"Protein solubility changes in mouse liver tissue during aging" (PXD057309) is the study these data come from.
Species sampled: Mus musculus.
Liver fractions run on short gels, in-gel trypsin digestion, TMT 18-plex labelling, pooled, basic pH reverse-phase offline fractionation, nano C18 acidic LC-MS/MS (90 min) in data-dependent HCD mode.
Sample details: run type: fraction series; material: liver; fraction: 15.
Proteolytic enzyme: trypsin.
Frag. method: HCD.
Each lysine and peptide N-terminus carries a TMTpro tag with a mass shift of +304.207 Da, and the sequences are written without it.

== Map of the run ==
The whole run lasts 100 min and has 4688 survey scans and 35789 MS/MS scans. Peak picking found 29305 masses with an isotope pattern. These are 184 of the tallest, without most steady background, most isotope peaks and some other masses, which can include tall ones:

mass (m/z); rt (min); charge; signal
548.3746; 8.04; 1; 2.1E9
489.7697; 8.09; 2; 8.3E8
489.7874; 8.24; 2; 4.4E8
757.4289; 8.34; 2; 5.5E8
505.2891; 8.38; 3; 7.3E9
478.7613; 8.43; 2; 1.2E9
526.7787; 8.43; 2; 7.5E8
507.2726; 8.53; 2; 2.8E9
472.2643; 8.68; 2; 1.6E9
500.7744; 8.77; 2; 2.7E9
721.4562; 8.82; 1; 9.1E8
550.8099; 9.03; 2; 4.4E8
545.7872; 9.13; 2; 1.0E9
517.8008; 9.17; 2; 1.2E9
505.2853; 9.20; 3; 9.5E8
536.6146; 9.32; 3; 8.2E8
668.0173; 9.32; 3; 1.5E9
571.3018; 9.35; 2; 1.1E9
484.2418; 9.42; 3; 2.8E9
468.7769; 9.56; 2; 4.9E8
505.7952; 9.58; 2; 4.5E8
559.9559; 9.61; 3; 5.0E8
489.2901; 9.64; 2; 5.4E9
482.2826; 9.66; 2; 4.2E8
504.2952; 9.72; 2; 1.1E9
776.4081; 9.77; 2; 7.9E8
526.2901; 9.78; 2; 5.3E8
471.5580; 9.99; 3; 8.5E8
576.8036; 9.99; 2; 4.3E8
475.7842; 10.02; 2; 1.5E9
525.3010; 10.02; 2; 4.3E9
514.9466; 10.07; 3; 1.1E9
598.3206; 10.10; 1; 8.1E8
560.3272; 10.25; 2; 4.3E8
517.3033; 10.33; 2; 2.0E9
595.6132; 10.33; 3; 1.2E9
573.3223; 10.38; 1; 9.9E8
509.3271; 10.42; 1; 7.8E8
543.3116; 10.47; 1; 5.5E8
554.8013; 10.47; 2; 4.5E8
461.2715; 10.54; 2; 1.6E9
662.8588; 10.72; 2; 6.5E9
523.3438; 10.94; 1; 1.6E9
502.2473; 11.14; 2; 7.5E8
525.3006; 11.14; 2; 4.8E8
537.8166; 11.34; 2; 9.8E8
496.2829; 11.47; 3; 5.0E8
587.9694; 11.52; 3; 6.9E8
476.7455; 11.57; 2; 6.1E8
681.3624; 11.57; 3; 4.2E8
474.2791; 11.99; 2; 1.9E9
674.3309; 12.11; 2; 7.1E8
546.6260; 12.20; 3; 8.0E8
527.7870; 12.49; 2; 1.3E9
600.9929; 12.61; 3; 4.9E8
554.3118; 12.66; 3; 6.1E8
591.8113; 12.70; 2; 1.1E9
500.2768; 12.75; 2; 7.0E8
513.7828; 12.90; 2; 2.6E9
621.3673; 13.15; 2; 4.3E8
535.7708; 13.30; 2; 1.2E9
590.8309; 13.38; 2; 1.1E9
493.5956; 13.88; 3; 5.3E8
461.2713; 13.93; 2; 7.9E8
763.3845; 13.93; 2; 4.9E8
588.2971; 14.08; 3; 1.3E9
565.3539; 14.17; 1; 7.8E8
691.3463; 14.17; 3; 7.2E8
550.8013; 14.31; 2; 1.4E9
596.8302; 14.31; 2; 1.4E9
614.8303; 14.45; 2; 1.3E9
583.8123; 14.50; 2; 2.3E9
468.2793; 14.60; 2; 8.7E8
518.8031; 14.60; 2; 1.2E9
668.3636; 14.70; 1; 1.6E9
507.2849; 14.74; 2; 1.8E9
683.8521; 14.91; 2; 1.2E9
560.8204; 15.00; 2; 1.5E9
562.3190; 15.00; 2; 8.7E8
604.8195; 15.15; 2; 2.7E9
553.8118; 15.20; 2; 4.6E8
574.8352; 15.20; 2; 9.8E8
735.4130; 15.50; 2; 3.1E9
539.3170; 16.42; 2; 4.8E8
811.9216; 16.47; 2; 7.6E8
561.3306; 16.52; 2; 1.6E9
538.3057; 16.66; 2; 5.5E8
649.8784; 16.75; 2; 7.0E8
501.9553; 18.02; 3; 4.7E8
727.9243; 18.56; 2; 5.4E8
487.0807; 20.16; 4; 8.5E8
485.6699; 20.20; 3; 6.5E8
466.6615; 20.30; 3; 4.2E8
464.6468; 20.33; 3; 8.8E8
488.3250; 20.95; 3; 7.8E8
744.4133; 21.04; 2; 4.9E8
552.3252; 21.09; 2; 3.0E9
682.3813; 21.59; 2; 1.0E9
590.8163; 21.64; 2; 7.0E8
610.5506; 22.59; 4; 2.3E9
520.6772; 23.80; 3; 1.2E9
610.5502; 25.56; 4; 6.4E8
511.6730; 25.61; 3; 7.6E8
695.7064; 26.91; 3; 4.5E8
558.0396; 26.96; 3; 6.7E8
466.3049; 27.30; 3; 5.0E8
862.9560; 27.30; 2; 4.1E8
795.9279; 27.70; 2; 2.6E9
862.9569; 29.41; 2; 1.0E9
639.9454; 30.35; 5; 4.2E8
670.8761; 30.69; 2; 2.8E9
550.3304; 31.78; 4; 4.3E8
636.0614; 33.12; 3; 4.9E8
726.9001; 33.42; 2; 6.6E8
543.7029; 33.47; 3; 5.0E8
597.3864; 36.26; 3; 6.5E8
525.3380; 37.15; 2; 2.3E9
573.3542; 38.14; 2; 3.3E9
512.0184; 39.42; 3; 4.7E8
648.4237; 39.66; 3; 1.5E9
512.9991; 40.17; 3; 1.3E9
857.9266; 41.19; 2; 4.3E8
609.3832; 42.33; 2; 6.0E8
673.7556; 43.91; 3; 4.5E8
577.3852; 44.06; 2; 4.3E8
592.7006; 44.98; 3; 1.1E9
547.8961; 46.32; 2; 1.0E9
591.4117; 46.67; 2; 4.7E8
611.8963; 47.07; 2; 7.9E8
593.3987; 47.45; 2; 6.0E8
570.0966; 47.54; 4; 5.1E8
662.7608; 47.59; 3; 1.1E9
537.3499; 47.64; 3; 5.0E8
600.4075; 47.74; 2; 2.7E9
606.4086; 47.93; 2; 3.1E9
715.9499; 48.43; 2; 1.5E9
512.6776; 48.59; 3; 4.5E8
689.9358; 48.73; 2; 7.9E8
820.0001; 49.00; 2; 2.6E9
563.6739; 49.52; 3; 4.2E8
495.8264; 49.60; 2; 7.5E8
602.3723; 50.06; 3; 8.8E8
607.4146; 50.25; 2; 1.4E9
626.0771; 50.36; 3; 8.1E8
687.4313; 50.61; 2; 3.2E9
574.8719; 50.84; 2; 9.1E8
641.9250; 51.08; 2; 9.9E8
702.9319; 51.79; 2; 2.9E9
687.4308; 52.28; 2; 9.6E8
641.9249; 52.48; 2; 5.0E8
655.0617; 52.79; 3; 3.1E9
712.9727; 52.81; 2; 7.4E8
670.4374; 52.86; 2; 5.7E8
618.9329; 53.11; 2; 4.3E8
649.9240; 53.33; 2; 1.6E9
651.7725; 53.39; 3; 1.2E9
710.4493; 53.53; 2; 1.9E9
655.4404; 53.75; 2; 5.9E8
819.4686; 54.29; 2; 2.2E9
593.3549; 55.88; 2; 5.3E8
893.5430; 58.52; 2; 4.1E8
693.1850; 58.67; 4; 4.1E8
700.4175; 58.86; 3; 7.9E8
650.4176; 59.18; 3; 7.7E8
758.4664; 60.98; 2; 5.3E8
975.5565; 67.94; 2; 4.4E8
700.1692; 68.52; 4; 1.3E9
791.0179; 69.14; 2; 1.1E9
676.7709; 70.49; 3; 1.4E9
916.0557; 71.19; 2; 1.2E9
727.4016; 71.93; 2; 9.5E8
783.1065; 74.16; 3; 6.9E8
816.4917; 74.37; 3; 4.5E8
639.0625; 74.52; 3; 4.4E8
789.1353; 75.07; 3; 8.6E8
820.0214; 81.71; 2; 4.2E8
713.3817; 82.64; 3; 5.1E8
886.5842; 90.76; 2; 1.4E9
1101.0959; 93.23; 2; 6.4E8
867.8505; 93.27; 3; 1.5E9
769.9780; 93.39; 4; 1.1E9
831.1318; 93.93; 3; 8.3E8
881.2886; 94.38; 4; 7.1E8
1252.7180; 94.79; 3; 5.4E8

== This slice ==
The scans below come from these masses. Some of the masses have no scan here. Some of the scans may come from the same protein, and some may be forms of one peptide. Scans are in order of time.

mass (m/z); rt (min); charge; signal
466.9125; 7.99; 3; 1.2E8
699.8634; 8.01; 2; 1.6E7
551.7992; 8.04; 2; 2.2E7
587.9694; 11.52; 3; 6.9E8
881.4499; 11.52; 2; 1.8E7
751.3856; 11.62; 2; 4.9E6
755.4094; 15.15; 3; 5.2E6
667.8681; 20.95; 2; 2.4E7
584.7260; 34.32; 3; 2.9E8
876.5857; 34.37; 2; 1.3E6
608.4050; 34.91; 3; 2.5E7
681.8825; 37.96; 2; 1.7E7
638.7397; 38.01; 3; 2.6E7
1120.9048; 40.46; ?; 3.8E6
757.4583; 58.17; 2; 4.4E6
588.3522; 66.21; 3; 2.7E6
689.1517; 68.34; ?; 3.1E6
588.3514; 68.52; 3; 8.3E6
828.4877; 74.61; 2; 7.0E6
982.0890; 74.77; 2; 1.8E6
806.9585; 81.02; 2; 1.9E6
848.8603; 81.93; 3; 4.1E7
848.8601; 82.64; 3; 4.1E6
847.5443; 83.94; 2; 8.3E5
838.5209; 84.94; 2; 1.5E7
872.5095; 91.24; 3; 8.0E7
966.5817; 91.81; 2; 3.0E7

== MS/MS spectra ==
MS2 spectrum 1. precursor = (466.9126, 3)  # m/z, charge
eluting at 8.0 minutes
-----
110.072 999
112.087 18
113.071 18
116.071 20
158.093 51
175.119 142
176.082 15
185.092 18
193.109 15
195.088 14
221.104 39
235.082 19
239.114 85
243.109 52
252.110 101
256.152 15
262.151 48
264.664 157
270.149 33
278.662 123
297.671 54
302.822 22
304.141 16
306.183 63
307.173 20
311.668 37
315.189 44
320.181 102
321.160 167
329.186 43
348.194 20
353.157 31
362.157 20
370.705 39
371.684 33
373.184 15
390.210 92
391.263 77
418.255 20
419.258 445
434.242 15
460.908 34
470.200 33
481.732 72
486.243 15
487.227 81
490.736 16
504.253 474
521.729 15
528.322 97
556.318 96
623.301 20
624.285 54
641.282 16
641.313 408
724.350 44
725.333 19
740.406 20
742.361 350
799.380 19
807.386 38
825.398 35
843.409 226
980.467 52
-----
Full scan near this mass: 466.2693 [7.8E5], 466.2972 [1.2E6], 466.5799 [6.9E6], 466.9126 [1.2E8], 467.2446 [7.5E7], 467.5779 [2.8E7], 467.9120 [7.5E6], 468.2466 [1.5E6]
Fragment ions: 110.072 is Imm-H, 112.087 is Imm-R-NH3, 158.093 is y1-NH3, 175.119 is y1, 221.104 is int(HT-H2O), 239.114 is int(HT), 243.109 is int(NQ), 252.110 is int(HN), 262.151 is y2, 270.149 is b2-NH3 2+, 278.662 is b2 2+, 320.181 is b3-H2O 2+, 321.160 is y5 2+, 329.186 is b3 2+, 353.157 is int(THN), 370.705 is b4-H2O 2+, 371.684 is y6 2+, 373.184 is y3-NH3, 390.210 is y3, 391.263 is a1, 419.258 is b1, 460.908 is prec-H2O 3+, 481.732 is y8-H2O 2+, 486.243 is y4-H2O, 487.227 is y4-NH3, 490.736 is y8 2+, 504.253 is y4, 528.322 is a2, 556.318 is b2, 623.301 is y5-H2O, 624.285 is y5-NH3, 641.313 is y5, 724.350 is y6-H2O, 725.333 is y6-NH3, 740.406 is b4-H2O, 742.361 is y6, 825.398 is y7-H2O, 843.409 is y7, 980.467 is y8
Sequence: NHTTHNQSR
Est. probability: 99%
Source protein: Large ribosomal subunit protein eL29 (Rpl29, P47915)

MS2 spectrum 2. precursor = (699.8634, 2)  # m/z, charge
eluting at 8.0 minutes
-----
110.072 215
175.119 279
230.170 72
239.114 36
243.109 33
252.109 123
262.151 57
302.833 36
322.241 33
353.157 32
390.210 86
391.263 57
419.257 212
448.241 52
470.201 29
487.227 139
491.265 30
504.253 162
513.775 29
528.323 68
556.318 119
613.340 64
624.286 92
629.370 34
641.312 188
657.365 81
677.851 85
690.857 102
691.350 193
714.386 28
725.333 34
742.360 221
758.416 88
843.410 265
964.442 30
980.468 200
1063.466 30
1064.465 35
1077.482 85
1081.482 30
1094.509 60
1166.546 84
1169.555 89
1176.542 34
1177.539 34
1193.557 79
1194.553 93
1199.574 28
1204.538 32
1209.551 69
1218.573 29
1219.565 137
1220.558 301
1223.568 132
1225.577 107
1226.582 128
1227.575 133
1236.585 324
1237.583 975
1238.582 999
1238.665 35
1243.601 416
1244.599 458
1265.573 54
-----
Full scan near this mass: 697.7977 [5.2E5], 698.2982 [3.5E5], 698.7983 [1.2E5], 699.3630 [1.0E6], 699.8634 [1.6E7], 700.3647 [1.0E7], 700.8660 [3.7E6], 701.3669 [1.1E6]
The same neutral mass as scan 1, in a different charge state and at about the same time. Recurring here: that scan's y1, y2, y3, y4, y5, y6, y7 and y8.
Fragment ions: 110.072 is Imm-H, 175.119 is y1, 262.151 is y2, 353.157 is int(THN), 390.210 is y3, 391.263 is a1, 419.257 is b1, 448.241 is b5 2+, 487.227 is y4-NH3, 504.253 is y4, 528.323 is a2, 556.318 is b2, 624.286 is y5-NH3, 629.370 is a3, 641.312 is y5, 657.365 is b3, 690.857 is prec-H2O 2+, 691.350 is prec-NH3 2+, 725.333 is y6-NH3, 742.360 is y6, 758.416 is b4, 843.410 is y7, 980.468 is y8
Sequence: NHTTHNQSR
Est. probability: 99%
Source protein: Large ribosomal subunit protein eL29 (Rpl29, P47915)

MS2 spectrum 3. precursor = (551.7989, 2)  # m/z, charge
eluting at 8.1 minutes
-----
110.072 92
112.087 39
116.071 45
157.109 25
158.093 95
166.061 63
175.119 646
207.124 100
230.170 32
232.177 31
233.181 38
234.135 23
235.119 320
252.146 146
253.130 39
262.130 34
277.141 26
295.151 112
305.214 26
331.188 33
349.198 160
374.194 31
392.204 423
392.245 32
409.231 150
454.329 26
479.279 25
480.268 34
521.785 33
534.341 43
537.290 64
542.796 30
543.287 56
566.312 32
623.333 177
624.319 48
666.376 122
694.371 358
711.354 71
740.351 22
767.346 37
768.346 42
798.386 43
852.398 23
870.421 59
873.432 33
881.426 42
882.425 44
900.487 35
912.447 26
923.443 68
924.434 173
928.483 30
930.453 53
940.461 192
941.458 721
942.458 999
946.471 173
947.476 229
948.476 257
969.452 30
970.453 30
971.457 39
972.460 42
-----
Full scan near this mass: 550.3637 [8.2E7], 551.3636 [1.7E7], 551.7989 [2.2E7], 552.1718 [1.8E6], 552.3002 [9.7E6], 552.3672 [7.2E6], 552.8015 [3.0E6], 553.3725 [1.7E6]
Fragment ions: 110.072 is Imm-H, 112.087 is Imm-R-NH3, 157.109 is y1-H2O, 158.093 is y1-NH3, 175.119 is y1, 295.151 is y2-NH3, 305.214 is cleaved tag, 392.204 is y3-NH3, 392.245 is b1, 409.231 is y3, 479.279 is b2, 480.268 is y4, 537.290 is y5, 542.796 is prec-H2O 2+, 543.287 is prec-NH3 2+, 566.312 is b3, 623.333 is b4, 624.319 is y6, 666.376 is a5, 694.371 is b5, 711.354 is y7, 900.487 is a7, 928.483 is b7
Sequence: SSSGAPHR
Est. probability: 90%
Source protein: Acyl-CoA-binding domain-containing protein 5 (Acbd5, Q5XG73)

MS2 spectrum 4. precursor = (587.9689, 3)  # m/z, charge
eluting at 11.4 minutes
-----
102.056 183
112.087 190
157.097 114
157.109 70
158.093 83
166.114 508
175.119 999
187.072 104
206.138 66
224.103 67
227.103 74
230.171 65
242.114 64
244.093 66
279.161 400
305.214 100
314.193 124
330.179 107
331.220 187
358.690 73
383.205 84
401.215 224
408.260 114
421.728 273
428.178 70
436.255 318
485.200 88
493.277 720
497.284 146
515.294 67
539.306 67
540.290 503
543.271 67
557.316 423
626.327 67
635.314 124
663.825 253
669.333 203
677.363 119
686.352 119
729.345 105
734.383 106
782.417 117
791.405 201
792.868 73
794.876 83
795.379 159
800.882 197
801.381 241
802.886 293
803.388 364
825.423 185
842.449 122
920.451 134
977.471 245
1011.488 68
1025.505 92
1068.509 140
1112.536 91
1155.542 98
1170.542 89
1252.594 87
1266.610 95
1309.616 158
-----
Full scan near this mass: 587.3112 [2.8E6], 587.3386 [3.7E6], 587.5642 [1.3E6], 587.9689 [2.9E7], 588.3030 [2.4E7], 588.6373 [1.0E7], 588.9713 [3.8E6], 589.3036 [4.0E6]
Fragment ions: 102.056 is Imm-E, 112.087 is Imm-R-NH3, 157.097 is int(GV), 157.109 is y1-H2O, 158.093 is y1-NH3, 166.114 is y2 2+, 175.119 is y1, 187.072 is int(GE), 224.103 is int(GPS-H2O), 227.103 is int(EP), 242.114 is int(GPS), 244.093 is int(GGE), 279.161 is y4 2+, 305.214 is cleaved tag, 314.193 is y2-NH3, 331.220 is y2, 383.205 is int(PER), 408.260 is a1, 421.728 is y7 2+, 428.178 is int(PSGGE), 436.255 is b1, 485.200 is int(PSGGEG), 493.277 is b2, 539.306 is y4-H2O, 540.290 is y4-NH3, 543.271 is y10 2+, 557.316 is y4, 635.314 is y12 2+, 663.825 is y13 2+, 669.333 is y5-NH3, 677.363 is b4, 686.352 is y5, 734.383 is b5, 791.405 is b6, 825.423 is y7-NH3, 842.449 is y7, 920.451 is b7, 977.471 is b8, 1011.488 is y9-NH3, 1068.509 is y10-NH3, 1155.542 is y11-NH3, 1252.594 is y12-NH3, 1309.616 is y13-NH3
Sequence: MGPSGGEGVEPERR
Est. probability: 99%
Source protein: LIM and SH3 domain protein 1 (Lasp1, Q61792)

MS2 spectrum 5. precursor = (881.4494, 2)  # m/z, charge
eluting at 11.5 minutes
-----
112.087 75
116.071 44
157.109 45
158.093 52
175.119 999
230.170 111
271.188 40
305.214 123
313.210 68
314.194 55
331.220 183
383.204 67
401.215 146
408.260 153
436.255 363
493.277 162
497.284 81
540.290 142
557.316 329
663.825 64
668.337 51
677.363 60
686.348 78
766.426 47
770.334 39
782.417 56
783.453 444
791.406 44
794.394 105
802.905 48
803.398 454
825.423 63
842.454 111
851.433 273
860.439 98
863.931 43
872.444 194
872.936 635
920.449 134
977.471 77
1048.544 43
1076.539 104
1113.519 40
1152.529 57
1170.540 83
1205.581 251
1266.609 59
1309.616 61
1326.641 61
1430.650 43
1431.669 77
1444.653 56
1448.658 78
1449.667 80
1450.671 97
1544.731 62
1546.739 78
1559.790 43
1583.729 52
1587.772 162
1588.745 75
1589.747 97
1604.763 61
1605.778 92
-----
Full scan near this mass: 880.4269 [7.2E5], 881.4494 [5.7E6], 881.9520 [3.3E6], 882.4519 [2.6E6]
Same neutral mass as scan 4, in a different charge state and at about the same time. Recurring here: that scan's b6, b7, b8, y1, y2, y4, y7 and y13 2+.
Fragment ions: 112.087 is Imm-R-NH3, 157.109 is y1-H2O, 158.093 is y1-NH3, 175.119 is y1, 305.214 is cleaved tag, 313.210 is y2-H2O, 314.194 is y2-NH3, 331.220 is y2, 383.204 is int(PER), 408.260 is a1, 436.255 is b1, 493.277 is b2, 540.290 is y4-NH3, 557.316 is y4, 663.825 is y13 2+, 677.363 is b4, 791.406 is b6, 794.394 is b13 2+, 825.423 is y7-NH3, 842.454 is y7, 872.444 is prec-H2O 2+, 872.936 is prec-NH3 2+, 920.449 is b7, 977.471 is b8, 1048.544 is a9, 1076.539 is b9, 1205.581 is b10, 1309.616 is y13-NH3, 1326.641 is y13, 1431.669 is b12, 1559.790 is a13, 1587.772 is b13
Sequence: MGPSGGEGVEPERR
Est. probability: 99%
Source protein: LIM and SH3 domain protein 1 (Lasp1, Q61792)

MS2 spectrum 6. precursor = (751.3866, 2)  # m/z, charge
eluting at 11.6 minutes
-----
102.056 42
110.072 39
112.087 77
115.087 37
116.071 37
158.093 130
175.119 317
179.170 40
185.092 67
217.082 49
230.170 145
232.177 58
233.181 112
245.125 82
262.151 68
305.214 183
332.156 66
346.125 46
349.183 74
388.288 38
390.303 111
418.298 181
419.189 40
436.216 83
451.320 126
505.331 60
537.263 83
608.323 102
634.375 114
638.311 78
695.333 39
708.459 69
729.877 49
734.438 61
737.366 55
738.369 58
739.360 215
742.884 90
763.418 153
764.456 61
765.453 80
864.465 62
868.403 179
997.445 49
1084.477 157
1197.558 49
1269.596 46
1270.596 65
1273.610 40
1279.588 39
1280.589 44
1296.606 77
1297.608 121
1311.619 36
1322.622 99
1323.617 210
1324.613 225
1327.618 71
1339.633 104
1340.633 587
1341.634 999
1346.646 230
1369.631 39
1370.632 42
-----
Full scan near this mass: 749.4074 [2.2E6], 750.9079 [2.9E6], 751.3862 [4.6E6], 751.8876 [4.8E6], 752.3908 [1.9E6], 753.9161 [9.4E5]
Fragment ions: 102.056 is Imm-E, 112.087 is Imm-R-NH3, 158.093 is y1-NH3, 175.119 is y1, 245.125 is y2-NH3, 262.151 is y2, 305.214 is cleaved tag, 332.156 is y3-NH3, 346.125 is int(SEE), 349.183 is y3, 390.303 is a1, 418.298 is b1, 419.189 is y4-NH3, 436.216 is y4, 505.331 is b2, 537.263 is y5, 634.375 is b3, 638.311 is y6, 739.360 is y7, 763.418 is b4, 864.465 is b5, 868.403 is y8, 997.445 is y9, 1084.477 is y10
Sequence: LSEETTTSSSR
Est. probability: 99%
Source protein: Pre-mRNA-splicing factor CWC22 homolog (Cwc22, Q8C5N3)

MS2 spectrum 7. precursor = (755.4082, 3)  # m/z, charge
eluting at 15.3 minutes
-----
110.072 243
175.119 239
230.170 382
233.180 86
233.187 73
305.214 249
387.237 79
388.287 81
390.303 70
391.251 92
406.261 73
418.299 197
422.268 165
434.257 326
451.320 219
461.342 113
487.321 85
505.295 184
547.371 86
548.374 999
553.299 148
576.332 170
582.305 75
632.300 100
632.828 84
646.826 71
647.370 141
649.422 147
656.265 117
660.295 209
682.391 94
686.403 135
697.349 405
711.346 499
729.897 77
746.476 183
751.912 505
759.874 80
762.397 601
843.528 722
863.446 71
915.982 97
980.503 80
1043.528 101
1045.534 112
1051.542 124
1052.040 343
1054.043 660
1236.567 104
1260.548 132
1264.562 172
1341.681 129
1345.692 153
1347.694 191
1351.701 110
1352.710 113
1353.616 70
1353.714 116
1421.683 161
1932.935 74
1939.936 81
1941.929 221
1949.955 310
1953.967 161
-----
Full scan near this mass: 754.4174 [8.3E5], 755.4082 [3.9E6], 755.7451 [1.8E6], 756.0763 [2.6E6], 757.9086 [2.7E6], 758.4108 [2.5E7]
Fragment ions: 305.214 is cleaved tag, 406.261 is a1, 422.268 is y5 2+, 434.257 is b1, 451.320 is y1, 505.295 is b2, 548.374 is y2, 576.332 is b3, 582.305 is b9 2+, 646.826 is b10 2+, 647.370 is b4, 649.422 is y3, 711.346 is b11 2+, 746.476 is y4, 751.912 is y11 2+, 759.874 is b12 2+, 762.397 is b5, 843.528 is y5, 863.446 is b6, 915.982 is y15 2+, 1421.683 is b11
Sequence: EAAADTSGREEPPTPK
Est. probability: 99%
Source protein: Formin-like protein 1 (Fmnl1, Q9JL26)

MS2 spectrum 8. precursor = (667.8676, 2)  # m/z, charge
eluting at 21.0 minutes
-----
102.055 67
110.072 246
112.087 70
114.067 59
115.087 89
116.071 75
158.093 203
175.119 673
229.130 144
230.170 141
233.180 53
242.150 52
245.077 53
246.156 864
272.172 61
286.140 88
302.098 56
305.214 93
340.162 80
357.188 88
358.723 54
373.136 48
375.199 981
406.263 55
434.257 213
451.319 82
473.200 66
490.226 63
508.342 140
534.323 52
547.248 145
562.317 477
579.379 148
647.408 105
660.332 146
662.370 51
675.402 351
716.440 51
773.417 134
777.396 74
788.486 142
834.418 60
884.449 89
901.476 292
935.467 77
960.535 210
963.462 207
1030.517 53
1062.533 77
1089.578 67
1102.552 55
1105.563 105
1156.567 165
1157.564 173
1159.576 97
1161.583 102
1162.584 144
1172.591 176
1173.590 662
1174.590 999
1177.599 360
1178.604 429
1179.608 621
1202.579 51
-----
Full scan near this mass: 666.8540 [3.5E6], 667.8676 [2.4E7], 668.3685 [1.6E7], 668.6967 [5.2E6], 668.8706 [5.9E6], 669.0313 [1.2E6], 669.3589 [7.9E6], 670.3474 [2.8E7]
Fragment ions: 102.055 is Imm-E, 112.087 is Imm-R-NH3, 158.093 is y1-NH3, 175.119 is y1, 229.130 is y2-NH3, 242.150 is int(QI), 245.077 is int(DE), 246.156 is y2, 286.140 is int(LGD), 302.098 is int(GDE), 305.214 is cleaved tag, 357.188 is y3-H2O, 373.136 is int(GDEA), 375.199 is y3, 406.263 is a1, 434.257 is b1, 473.200 is y4-NH3, 490.226 is y4, 534.323 is a2, 547.248 is y5, 562.317 is b2, 647.408 is a3, 660.332 is y6, 675.402 is b3, 773.417 is y7, 788.486 is b4, 884.449 is y8-NH3, 901.476 is y8, 960.535 is b6, 1089.578 is b7
Sequence: EQILGDEAR
Est. probability: 99%
Source protein: Mannosyl-oligosaccharide glucosidase (Mogs, Q80UM7)

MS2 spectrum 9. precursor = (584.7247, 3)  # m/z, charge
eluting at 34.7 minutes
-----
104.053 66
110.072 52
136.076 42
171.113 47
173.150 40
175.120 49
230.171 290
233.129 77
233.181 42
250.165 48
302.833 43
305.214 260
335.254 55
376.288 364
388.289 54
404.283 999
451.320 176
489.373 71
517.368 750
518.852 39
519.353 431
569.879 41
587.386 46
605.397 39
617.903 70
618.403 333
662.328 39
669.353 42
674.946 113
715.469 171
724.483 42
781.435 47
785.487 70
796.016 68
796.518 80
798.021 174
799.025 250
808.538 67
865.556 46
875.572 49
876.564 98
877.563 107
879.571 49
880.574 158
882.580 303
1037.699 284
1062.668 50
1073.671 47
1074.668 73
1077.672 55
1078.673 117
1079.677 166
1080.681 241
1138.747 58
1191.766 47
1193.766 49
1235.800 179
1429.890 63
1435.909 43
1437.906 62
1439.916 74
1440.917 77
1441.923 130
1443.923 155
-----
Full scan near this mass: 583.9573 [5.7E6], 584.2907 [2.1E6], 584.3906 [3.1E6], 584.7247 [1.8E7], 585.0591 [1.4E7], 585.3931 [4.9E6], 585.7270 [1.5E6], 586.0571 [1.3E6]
Fragment ions: 305.214 is cleaved tag, 376.288 is a1, 404.283 is b1, 451.320 is y1, 489.373 is a2, 517.368 is b2, 519.353 is y4 2+, 569.879 is y5 2+, 587.386 is int(PGK), 618.403 is y6 2+, 674.946 is y7 2+, 715.469 is b4, 785.487 is int(PTPGK), 1037.699 is y4, 1138.747 is y5, 1235.800 is y6
Sequence: VIPTPGKK
Est. probability: 98%
Source protein: Nucleolin (Ncl, P09405)

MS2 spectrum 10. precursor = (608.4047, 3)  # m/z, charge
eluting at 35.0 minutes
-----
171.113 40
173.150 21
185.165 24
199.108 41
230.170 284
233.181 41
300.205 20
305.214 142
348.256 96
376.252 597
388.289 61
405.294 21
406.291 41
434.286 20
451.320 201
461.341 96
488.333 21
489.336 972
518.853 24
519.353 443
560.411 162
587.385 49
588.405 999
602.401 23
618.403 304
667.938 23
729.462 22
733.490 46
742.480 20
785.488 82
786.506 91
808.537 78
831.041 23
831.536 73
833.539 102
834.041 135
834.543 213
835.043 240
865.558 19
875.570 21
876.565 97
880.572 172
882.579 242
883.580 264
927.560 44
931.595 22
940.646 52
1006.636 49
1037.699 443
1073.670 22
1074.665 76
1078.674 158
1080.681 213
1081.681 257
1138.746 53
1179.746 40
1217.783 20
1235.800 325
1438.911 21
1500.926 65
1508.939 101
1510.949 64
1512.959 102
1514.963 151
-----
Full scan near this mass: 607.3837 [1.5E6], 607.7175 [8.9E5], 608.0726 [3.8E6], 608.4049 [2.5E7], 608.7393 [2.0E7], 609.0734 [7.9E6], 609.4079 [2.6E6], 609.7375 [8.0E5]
Fragment ions: 171.113 is int(PT-CO), 199.108 is int(PT), 305.214 is cleaved tag, 348.256 is a1, 376.252 is b1, 451.320 is y1, 461.341 is a2, 489.336 is b2, 519.353 is y4 2+, 560.411 is a3, 587.385 is int(PGK), 588.405 is b3, 602.401 is prec-H2O 3+, 618.403 is y6 2+, 667.938 is y7 2+, 785.488 is int(PTPGK), 786.506 is b5, 940.646 is y3, 1037.699 is y4, 1138.746 is y5, 1217.783 is y6-H2O, 1235.800 is y6
Sequence: ALVPTPGKK
Est. probability: 99%
Source protein: Nucleolin (Ncl, P09405)

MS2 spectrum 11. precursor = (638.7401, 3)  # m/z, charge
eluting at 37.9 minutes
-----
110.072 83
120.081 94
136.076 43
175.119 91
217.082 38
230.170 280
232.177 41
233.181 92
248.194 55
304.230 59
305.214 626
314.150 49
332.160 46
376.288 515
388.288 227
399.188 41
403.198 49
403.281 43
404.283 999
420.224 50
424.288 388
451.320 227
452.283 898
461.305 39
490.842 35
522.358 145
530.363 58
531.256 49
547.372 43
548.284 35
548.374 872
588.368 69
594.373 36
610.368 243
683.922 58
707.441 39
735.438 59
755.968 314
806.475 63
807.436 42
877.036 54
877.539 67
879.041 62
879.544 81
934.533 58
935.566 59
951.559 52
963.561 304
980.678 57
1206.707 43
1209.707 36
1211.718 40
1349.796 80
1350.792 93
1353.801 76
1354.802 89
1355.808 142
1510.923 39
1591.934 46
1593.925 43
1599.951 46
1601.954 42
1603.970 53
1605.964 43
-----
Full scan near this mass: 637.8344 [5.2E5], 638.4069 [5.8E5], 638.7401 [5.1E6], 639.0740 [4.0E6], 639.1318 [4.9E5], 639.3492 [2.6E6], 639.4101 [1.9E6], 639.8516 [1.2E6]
Fragment ions: 120.081 is Imm-F, 305.214 is cleaved tag, 314.150 is int(PSF-H2O), 332.160 is int(PSF), 376.288 is a1, 403.198 is int(PSFA), 404.283 is b1, 451.320 is y1, 490.842 is y3 2+, 530.363 is y2-H2O, 531.256 is int(PSFAQ), 548.374 is y2, 588.368 is b3, 683.922 is b7 2+, 707.441 is y7 2+, 735.438 is b4, 755.968 is y8 2+, 806.475 is b5, 934.533 is b6, 963.561 is int(PSFAQK), 980.678 is y3, 1510.923 is y8
Sequence: VPSFAQKPK
Est. probability: 99%
Source protein: Cyclin-G-associated kinase (Gak, Q99KY4)

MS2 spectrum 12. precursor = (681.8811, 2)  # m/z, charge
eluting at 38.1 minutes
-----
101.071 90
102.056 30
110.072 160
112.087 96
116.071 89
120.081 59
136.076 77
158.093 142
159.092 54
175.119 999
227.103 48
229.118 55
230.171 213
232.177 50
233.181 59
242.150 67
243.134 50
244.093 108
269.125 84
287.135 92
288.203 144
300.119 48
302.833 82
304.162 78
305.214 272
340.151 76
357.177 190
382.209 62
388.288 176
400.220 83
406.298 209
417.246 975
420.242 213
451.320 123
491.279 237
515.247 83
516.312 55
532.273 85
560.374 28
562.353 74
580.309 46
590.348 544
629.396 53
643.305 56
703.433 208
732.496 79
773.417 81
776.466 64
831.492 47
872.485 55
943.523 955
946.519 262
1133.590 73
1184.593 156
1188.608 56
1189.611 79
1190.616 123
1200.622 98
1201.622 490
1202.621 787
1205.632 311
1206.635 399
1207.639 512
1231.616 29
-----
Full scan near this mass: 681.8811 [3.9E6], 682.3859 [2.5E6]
Fragment ions: 101.071 is Imm-Q, 102.056 is Imm-E, 112.087 is Imm-R-NH3, 158.093 is y1-NH3, 175.119 is y1, 229.118 is int(DL), 242.150 is int(IQ), 243.134 is int(LE), 244.093 is int(QD), 287.135 is y2-NH3, 304.162 is y2, 305.214 is cleaved tag, 357.177 is int(IQD), 400.220 is y3-NH3, 417.246 is y3, 420.242 is b1, 491.279 is b2, 515.247 is y4-NH3, 532.273 is y4, 562.353 is a3, 590.348 is b3, 643.305 is y5-NH3, 703.433 is b4, 773.417 is y6, 831.492 is b5, 872.485 is y7, 943.523 is y8, 946.519 is b6
Sequence: DAVIQDLER
Est. probability: 99%
Source protein: Palladin (Palld, Q9ET54)

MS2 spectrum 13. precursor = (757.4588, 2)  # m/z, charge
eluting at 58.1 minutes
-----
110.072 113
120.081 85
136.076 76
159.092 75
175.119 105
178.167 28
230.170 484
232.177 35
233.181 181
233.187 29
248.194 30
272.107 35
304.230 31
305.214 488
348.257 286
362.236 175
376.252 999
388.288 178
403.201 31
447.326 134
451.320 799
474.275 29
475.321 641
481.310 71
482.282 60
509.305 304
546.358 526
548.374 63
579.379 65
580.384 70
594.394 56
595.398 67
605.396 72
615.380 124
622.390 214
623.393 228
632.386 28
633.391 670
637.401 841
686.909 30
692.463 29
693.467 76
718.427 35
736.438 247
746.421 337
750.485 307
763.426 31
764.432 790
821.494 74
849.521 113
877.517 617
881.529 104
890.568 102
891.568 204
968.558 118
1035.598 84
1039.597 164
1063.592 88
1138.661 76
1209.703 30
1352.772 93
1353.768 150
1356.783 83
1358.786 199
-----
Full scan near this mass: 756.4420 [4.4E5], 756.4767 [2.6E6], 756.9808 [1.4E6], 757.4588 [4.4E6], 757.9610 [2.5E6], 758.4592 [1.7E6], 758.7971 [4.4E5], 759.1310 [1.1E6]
Fragment ions: 159.092 is Imm-W, 305.214 is cleaved tag, 348.257 is a1, 376.252 is b1, 403.201 is int(ASMI), 447.326 is a2, 451.320 is y1, 475.321 is b2, 546.358 is b3, 605.396 is a4, 615.380 is b4-H2O, 633.391 is b4, 637.401 is y2, 736.438 is a5, 746.421 is b5-H2O, 750.485 is y3, 764.432 is b5, 849.521 is a6, 877.517 is b6, 881.529 is y4, 968.558 is y5, 1035.598 is a7, 1039.597 is y6, 1063.592 is b7, 1138.661 is y7
Sequence: AVASMIWK
Est. probability: 99%
Source protein: Mitochondrial intermediate peptidase (Mipep, A6H611)

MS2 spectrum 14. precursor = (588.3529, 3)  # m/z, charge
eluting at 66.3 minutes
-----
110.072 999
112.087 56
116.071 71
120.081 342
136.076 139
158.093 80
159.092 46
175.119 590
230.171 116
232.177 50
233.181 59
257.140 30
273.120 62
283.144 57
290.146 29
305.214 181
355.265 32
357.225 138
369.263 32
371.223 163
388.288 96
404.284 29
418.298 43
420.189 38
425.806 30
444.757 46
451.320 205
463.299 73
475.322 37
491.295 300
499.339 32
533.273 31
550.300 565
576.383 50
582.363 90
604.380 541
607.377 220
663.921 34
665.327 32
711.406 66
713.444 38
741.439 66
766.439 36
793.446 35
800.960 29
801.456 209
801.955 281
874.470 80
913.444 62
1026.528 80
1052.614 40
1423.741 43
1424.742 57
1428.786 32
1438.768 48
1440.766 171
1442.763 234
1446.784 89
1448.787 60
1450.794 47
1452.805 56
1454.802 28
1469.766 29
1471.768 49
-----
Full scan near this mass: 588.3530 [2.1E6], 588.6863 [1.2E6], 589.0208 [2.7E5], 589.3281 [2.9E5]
Fragment ions: 112.087 is Imm-R-NH3, 120.081 is Imm-F, 158.093 is y1-NH3, 175.119 is y1, 273.120 is y2-NH3, 290.146 is y2, 305.214 is cleaved tag, 369.263 is b1 2+, 420.189 is y3-NH3, 425.806 is b2 2+, 499.339 is b3 2+, 533.273 is y4-NH3, 550.300 is y4, 607.377 is b5 2+, 663.921 is b6 2+, 665.327 is y5, 913.444 is y7, 1026.528 is y8
Sequence: KLFTDLFDR
Est. probability: 99%
Source protein: Casein kinase I isoform gamma-3 (Csnk1g3, Q8C4X2) (or a close relative)

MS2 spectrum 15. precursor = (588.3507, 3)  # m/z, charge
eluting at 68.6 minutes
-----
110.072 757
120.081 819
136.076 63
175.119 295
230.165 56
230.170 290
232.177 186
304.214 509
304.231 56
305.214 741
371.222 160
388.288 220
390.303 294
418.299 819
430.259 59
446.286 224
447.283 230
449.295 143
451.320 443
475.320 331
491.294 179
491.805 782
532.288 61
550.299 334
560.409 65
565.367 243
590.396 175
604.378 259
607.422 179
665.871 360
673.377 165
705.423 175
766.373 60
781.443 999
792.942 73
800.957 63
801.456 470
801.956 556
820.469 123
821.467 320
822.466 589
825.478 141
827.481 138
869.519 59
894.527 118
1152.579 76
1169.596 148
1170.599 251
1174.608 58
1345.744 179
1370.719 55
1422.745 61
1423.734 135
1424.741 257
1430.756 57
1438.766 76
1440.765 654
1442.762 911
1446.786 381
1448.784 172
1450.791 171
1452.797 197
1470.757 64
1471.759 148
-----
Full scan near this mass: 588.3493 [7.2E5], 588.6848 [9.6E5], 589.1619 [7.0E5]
Fragment ions: 120.081 is Imm-F, 304.214 is y2 2+, 305.214 is cleaved tag, 390.303 is a1, 418.299 is b1, 451.320 is y1, 491.805 is y5 2+, 532.288 is int(LFDR), 565.367 is b2, 590.396 is y2-NH3, 607.422 is y2, 673.377 is y8 2+, 705.423 is y3-NH3, 781.443 is b4, 869.519 is y4, 894.527 is b5, 1345.744 is y8
Sequence: LFTDLFDRK
Est. probability: 99%
Source protein: Casein kinase I isoform gamma-3 (Csnk1g3, Q8C4X2)

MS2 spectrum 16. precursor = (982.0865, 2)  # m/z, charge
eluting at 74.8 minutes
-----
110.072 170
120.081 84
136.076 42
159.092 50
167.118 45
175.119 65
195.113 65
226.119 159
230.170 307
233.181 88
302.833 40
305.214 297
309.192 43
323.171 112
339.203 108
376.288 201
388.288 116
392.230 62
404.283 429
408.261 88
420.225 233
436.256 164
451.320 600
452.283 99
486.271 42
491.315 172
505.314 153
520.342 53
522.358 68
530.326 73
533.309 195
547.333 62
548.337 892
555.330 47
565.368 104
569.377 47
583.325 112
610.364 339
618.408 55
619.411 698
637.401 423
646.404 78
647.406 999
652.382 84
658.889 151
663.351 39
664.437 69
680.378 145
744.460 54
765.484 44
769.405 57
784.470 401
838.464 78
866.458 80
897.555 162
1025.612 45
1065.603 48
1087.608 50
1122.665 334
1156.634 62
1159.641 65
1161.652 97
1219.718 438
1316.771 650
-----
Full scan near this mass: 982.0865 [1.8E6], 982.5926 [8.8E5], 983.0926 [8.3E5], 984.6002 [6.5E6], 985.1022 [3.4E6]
Fragment ions: 120.081 is Imm-F, 159.092 is Imm-W, 167.118 is int(PP-CO), 195.113 is int(PP), 226.119 is int(PQ), 305.214 is cleaved tag, 323.171 is int(PPQ), 339.203 is int(PQI), 376.288 is a1, 404.283 is b1, 420.225 is int(PPPQ), 436.256 is int(PPQI), 451.320 is y1, 486.271 is int(PQIF), 491.315 is b2, 520.342 is a3, 530.326 is b3-H2O, 533.309 is int(PPPQI), 548.337 is b3, 583.325 is int(PPQIF), 610.364 is y7 2+, 619.411 is a4, 637.401 is y2, 647.406 is b4, 658.889 is y8 2+, 680.378 is int(PPPQIF), 744.460 is b5, 769.405 is int(PPQIFW), 784.470 is y3, 897.555 is y4, 1025.612 is y5, 1122.665 is y6, 1219.718 is y7, 1316.771 is y8
Sequence: VSGVPPPQIFWK
Est. probability: 99%
Source protein: Palladin (Palld, Q9ET54)

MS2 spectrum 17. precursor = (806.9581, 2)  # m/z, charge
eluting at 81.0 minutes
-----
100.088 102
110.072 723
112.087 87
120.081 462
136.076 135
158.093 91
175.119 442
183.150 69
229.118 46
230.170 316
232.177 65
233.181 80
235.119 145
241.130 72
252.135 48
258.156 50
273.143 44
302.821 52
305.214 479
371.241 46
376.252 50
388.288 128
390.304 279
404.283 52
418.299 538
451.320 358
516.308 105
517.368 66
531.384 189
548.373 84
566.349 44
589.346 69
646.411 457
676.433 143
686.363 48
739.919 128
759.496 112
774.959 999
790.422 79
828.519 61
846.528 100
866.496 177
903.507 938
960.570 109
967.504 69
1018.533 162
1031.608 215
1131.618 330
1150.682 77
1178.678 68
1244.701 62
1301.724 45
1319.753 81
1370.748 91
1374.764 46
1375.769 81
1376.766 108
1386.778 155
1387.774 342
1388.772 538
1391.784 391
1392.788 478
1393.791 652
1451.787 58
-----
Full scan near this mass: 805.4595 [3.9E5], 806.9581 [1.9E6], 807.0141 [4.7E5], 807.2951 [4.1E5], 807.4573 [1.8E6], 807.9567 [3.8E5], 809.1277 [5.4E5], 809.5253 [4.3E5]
Fragment ions: 112.087 is Imm-R-NH3, 120.081 is Imm-F, 158.093 is y1-NH3, 175.119 is y1, 258.156 is y2-CH4SO, 305.214 is cleaved tag, 371.241 is y3-CH4SO, 390.304 is a1, 418.299 is b1, 531.384 is b2, 589.346 is y5-CH4SO, 646.411 is b3, 759.496 is b4, 774.959 is prec-CH4SO 2+, 790.422 is y7-CH4SO, 828.519 is b5-H2O, 846.528 is b5, 903.507 is y8-CH4SO, 960.570 is b6, 967.504 is y8, 1018.533 is y9-CH4SO, 1031.608 is b7, 1131.618 is y10-CH4SO, 1150.682 is a8, 1178.678 is b8
Sequence: ILDLSNAFLM[+15.9949]R
Est. probability: 99%
Source protein: Mitochondrial intermediate peptidase (Mipep, A6H611)

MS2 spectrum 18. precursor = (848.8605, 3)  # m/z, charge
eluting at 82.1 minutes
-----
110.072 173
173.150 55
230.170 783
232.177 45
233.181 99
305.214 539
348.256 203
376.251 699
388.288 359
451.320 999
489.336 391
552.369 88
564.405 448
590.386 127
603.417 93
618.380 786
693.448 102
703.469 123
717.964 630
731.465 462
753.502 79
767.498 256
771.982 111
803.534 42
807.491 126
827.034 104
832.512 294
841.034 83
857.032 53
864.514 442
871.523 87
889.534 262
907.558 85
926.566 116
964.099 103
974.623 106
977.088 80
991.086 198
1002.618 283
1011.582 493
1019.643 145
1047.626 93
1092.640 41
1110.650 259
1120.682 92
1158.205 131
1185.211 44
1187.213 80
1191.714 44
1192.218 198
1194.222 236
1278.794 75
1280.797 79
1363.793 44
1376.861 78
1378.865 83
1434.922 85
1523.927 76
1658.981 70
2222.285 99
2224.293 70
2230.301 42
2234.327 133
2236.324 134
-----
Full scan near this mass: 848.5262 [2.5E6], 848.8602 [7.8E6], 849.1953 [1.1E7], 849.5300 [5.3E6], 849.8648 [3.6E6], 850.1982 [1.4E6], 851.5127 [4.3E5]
Fragment ions: 305.214 is cleaved tag, 348.256 is a1, 376.251 is b1, 451.320 is y1, 489.336 is b2, 564.405 is y2, 590.386 is a3, 603.417 is int(GLK), 618.380 is b3, 693.448 is y3, 703.469 is a4, 717.964 is b8 2+, 731.465 is b4, 767.498 is b9 2+, 771.982 is y8 2+, 807.491 is y4, 832.512 is b5, 841.034 is b10 2+, 857.032 is y10 2+, 864.514 is y5, 871.523 is b6-H2O, 889.534 is b6, 907.558 is y11 2+, 926.566 is b12 2+, 964.099 is y12 2+, 974.623 is a7, 991.086 is b13 2+, 1002.618 is b7, 1011.582 is y6, 1047.626 is b14 2+, 1092.640 is y7-H2O, 1110.650 is y7, 1434.922 is b8
Sequence: ALELTGLKVFGNEIK
Est. probability: 99%
Source protein: Nucleolin (Ncl, P09405)

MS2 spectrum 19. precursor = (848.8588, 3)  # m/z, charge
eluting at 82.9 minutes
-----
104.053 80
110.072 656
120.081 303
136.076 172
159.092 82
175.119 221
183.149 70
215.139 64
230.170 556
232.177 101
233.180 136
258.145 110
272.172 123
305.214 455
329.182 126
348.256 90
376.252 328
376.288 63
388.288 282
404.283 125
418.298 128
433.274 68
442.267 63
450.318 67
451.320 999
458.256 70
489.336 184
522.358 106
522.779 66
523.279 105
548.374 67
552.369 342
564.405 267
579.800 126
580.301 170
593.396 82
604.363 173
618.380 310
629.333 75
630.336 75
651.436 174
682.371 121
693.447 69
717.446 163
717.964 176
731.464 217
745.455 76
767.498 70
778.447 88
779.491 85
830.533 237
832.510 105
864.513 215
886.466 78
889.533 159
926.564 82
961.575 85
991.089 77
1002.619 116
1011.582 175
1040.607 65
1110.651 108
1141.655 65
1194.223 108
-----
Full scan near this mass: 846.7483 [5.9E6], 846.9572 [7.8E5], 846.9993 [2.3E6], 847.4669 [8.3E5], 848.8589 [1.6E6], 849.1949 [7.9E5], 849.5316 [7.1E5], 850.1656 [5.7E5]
The same precursor as scan 18. Shared peaks include that scan's b12 2+, b13 2+, y1, y2, y3, y5, y6 and y7.
Fragment ions: 120.081 is Imm-F, 305.214 is cleaved tag, 348.256 is a1, 376.252 is b1, 451.320 is y1, 489.336 is b2, 564.405 is y2, 618.380 is b3, 693.447 is y3, 717.964 is b8 2+, 731.464 is b4, 767.498 is b9 2+, 832.510 is b5, 864.513 is y5, 889.533 is b6, 926.564 is b12 2+, 991.089 is b13 2+, 1002.619 is b7, 1011.582 is y6, 1110.651 is y7
Sequence: ALELTGLKVFGNEIK
Est. probability: 99%
Source protein: Nucleolin (Ncl, P09405)

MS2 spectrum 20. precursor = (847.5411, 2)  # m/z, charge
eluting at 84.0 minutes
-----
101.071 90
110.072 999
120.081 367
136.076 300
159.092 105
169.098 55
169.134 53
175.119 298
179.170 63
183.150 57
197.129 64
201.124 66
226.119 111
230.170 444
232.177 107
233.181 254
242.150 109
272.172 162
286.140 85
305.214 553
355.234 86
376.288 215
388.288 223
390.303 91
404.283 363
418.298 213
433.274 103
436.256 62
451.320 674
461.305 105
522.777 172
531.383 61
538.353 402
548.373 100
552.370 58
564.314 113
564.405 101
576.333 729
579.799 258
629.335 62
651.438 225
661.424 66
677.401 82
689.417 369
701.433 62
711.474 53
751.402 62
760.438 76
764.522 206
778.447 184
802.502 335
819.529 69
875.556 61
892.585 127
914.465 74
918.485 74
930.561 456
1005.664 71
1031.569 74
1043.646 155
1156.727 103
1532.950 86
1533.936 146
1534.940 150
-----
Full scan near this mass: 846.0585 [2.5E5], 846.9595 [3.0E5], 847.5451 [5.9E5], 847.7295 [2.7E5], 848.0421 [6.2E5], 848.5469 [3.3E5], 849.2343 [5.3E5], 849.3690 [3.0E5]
Fragment ions: 101.071 is Imm-Q, 286.140 is int(GDI), 305.214 is cleaved tag, 355.234 is int(IIQ), 376.288 is a1, 404.283 is b1, 451.320 is y1, 461.305 is b2, 538.353 is y2, 576.333 is b3, 651.438 is y3, 661.424 is a4, 689.417 is b4, 764.522 is y4, 802.502 is b5, 875.556 is y5-NH3, 892.585 is y5, 930.561 is b6, 1005.664 is y6, 1043.646 is b7, 1156.727 is b8
Sequence: VGDIIQIISK
Est. probability: 99%
Source protein: Peripheral plasma membrane protein CASK (Cask, O70589)

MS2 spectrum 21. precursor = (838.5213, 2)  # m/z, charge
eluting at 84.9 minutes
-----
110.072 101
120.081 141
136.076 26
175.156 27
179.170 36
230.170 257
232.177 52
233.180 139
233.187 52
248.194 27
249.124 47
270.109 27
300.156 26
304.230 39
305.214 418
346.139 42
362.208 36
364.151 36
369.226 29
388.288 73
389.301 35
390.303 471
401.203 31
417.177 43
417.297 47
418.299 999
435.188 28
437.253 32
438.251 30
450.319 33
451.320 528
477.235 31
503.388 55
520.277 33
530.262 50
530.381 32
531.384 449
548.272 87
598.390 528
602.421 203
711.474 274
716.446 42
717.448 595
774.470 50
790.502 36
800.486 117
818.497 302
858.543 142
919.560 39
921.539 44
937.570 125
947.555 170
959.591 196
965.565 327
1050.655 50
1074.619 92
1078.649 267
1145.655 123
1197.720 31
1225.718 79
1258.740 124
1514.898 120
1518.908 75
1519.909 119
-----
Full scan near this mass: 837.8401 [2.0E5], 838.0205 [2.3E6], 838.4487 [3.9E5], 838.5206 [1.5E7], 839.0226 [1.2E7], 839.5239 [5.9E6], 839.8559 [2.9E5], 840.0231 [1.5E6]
Fragment ions: 120.081 is Imm-F, 249.124 is int(TF), 300.156 is int(IAD), 305.214 is cleaved tag, 346.139 is int(DTF-H2O), 362.208 is int(TFL), 364.151 is int(DTF), 390.303 is a1, 401.203 is int(IADT), 418.299 is b1, 435.188 is int(ADTF), 451.320 is y1, 477.235 is int(DTFL), 503.388 is a2, 531.384 is b2, 598.390 is y2, 602.421 is b3, 711.474 is y3, 717.448 is b4, 790.502 is a5, 800.486 is b5-H2O, 818.497 is b5, 858.543 is y4, 937.570 is a6, 947.555 is b6-H2O, 959.591 is y5, 965.565 is b6, 1050.655 is a7, 1074.619 is y6, 1078.649 is b7, 1145.655 is y7, 1197.720 is a8, 1225.718 is b8, 1258.740 is y8
Sequence: IIADTFLFK
Est. probability: 99%
Source protein: Isopentenyl-diphosphate Delta-isomerase 1 (Idi1, P58044)

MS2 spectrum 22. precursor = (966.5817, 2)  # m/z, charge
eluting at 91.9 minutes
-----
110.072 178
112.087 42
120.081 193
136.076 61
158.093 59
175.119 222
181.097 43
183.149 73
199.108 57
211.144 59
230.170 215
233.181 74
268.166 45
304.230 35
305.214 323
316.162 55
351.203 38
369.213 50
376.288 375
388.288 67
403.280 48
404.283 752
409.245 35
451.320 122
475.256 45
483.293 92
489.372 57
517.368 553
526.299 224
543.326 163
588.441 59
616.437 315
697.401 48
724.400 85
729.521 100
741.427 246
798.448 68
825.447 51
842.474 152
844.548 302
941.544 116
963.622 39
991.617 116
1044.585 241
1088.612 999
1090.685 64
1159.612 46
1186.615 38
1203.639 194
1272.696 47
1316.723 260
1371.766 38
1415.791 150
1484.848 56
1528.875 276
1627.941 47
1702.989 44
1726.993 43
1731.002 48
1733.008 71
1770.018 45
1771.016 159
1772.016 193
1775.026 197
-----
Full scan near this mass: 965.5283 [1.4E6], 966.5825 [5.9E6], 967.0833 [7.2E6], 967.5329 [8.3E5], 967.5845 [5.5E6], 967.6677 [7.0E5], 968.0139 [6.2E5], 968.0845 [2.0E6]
Fragment ions: 112.087 is Imm-R-NH3, 120.081 is Imm-F, 158.093 is y1-NH3, 175.119 is y1, 181.097 is int(TP-H2O), 183.149 is int(PL-CO), 199.108 is int(TP), 211.144 is int(PL), 268.166 is int(PLG), 305.214 is cleaved tag, 316.162 is y3-NH3, 369.213 is int(TPLG), 376.288 is a1, 404.283 is b1, 409.245 is int(PTPL), 475.256 is int(VLDF), 489.372 is a2, 517.368 is b2, 526.299 is y5-NH3, 543.326 is y5, 588.441 is a3, 616.437 is b3, 724.400 is y7-NH3, 729.521 is b4, 741.427 is y7, 825.447 is y8-NH3, 842.474 is y8, 844.548 is b5, 941.544 is y9, 963.622 is a6, 991.617 is b6, 1088.612 is y10, 1090.685 is b7, 1186.615 is y11-NH3, 1203.639 is y11, 1316.723 is y12, 1415.791 is y13, 1528.875 is y14
Sequence: VLVLDFVTPTPLGTR
Est. probability: 99%
Source protein: Thioredoxin reductase 1, cytoplasmic (Txnrd1, Q9JMH6)

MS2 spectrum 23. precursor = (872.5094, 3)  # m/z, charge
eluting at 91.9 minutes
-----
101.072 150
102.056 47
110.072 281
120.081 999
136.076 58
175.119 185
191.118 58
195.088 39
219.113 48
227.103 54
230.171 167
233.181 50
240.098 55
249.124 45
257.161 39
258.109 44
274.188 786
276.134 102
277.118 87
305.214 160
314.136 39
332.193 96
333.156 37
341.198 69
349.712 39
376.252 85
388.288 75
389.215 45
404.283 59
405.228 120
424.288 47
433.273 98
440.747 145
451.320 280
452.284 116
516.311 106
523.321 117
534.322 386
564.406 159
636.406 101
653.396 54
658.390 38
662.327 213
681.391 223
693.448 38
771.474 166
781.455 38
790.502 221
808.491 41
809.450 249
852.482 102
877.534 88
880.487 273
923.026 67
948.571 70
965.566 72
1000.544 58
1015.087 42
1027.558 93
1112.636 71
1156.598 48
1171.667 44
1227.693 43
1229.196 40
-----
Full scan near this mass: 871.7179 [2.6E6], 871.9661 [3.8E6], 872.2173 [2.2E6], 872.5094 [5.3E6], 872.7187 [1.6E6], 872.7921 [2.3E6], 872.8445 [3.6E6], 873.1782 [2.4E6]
Fragment ions: 102.056 is Imm-E, 120.081 is Imm-F, 175.119 is y1, 257.161 is y2-NH3, 274.188 is y2, 305.214 is cleaved tag, 389.215 is y3, 424.288 is a1, 452.284 is b1, 523.321 is b2, 636.406 is b3, 658.390 is y6, 771.474 is y7, 808.491 is b9 2+, 852.482 is b5, 923.026 is b11 2+, 965.566 is b6, 1000.544 is y9, 1015.087 is b13 2+, 1112.636 is b7, 1171.667 is b16 2+
Sequence: FAISELFAKNDLAVVDVR
Est. probability: 99%
Source protein: Nucleolin (Ncl, P09405)

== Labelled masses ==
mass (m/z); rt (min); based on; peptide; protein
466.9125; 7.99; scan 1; NHTTHNQSR; Rpl29
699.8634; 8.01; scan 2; NHTTHNQSR; Rpl29
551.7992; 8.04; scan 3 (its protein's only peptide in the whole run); SSSGAPHR; Acbd5 (rests on one peptide)
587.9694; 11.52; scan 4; MGPSGGEGVEPERR; Lasp1
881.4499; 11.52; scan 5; MGPSGGEGVEPERR; Lasp1
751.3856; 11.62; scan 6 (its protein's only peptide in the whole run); LSEETTTSSSR; Cwc22 (rests on one peptide)
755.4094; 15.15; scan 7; EAAADTSGREEPPTPK; Fmnl1
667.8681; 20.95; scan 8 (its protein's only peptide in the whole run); EQILGDEAR; Mogs (rests on one peptide)
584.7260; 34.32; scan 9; VIPTPGKK; Ncl
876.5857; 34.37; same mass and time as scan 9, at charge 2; VIPTPGKK; Ncl
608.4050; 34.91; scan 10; ALVPTPGKK; Ncl
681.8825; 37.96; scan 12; DAVIQDLER; Palld
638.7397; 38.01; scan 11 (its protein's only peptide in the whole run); VPSFAQKPK; Gak (rests on one peptide)
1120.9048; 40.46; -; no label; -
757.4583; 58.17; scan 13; AVASMIWK; Mipep
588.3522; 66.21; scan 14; KLFTDLFDR; Csnk1g3 (or a close relative)
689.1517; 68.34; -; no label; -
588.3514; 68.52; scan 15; LFTDLFDRK; Csnk1g3
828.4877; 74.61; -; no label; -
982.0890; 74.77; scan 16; VSGVPPPQIFWK; Palld
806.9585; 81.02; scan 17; ILDLSNAFLM[+15.9949]R; Mipep
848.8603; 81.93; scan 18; ALELTGLKVFGNEIK; Ncl
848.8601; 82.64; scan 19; ALELTGLKVFGNEIK; Ncl
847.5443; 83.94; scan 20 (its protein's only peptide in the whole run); VGDIIQIISK; Cask (rests on one peptide)
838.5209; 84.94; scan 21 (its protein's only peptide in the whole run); IIADTFLFK; Idi1 (rests on one peptide)
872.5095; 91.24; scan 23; FAISELFAKNDLAVVDVR; Ncl
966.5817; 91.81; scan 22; VLVLDFVTPTPLGTR; Txnrd1

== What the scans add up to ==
- Scans 9, 10, 18, 19 and 23: 4 peptides of Nucleolin (Ncl, P09405). These scans cover residues 103-110, 117-125, 327-344 and 365-379 of its 707 residues.
- Scans 12 and 16: 2 peptides of Palladin (Palld, Q9ET54). These scans cover residues 910-918 and 1282-1293 of its 1408 residues.
- Scans 13 and 17: 2 peptides of Mitochondrial intermediate peptidase (Mipep, A6H611). These scans cover residues 210-220 and 638-645 of its 711 residues.
- Scans 14 and 15: 2 peptides of Casein kinase I isoform gamma-3 (Csnk1g3, Q8C4X2). These scans cover residues 307-316 of its 424 residues. 1 of the peptides could also come from a close relative.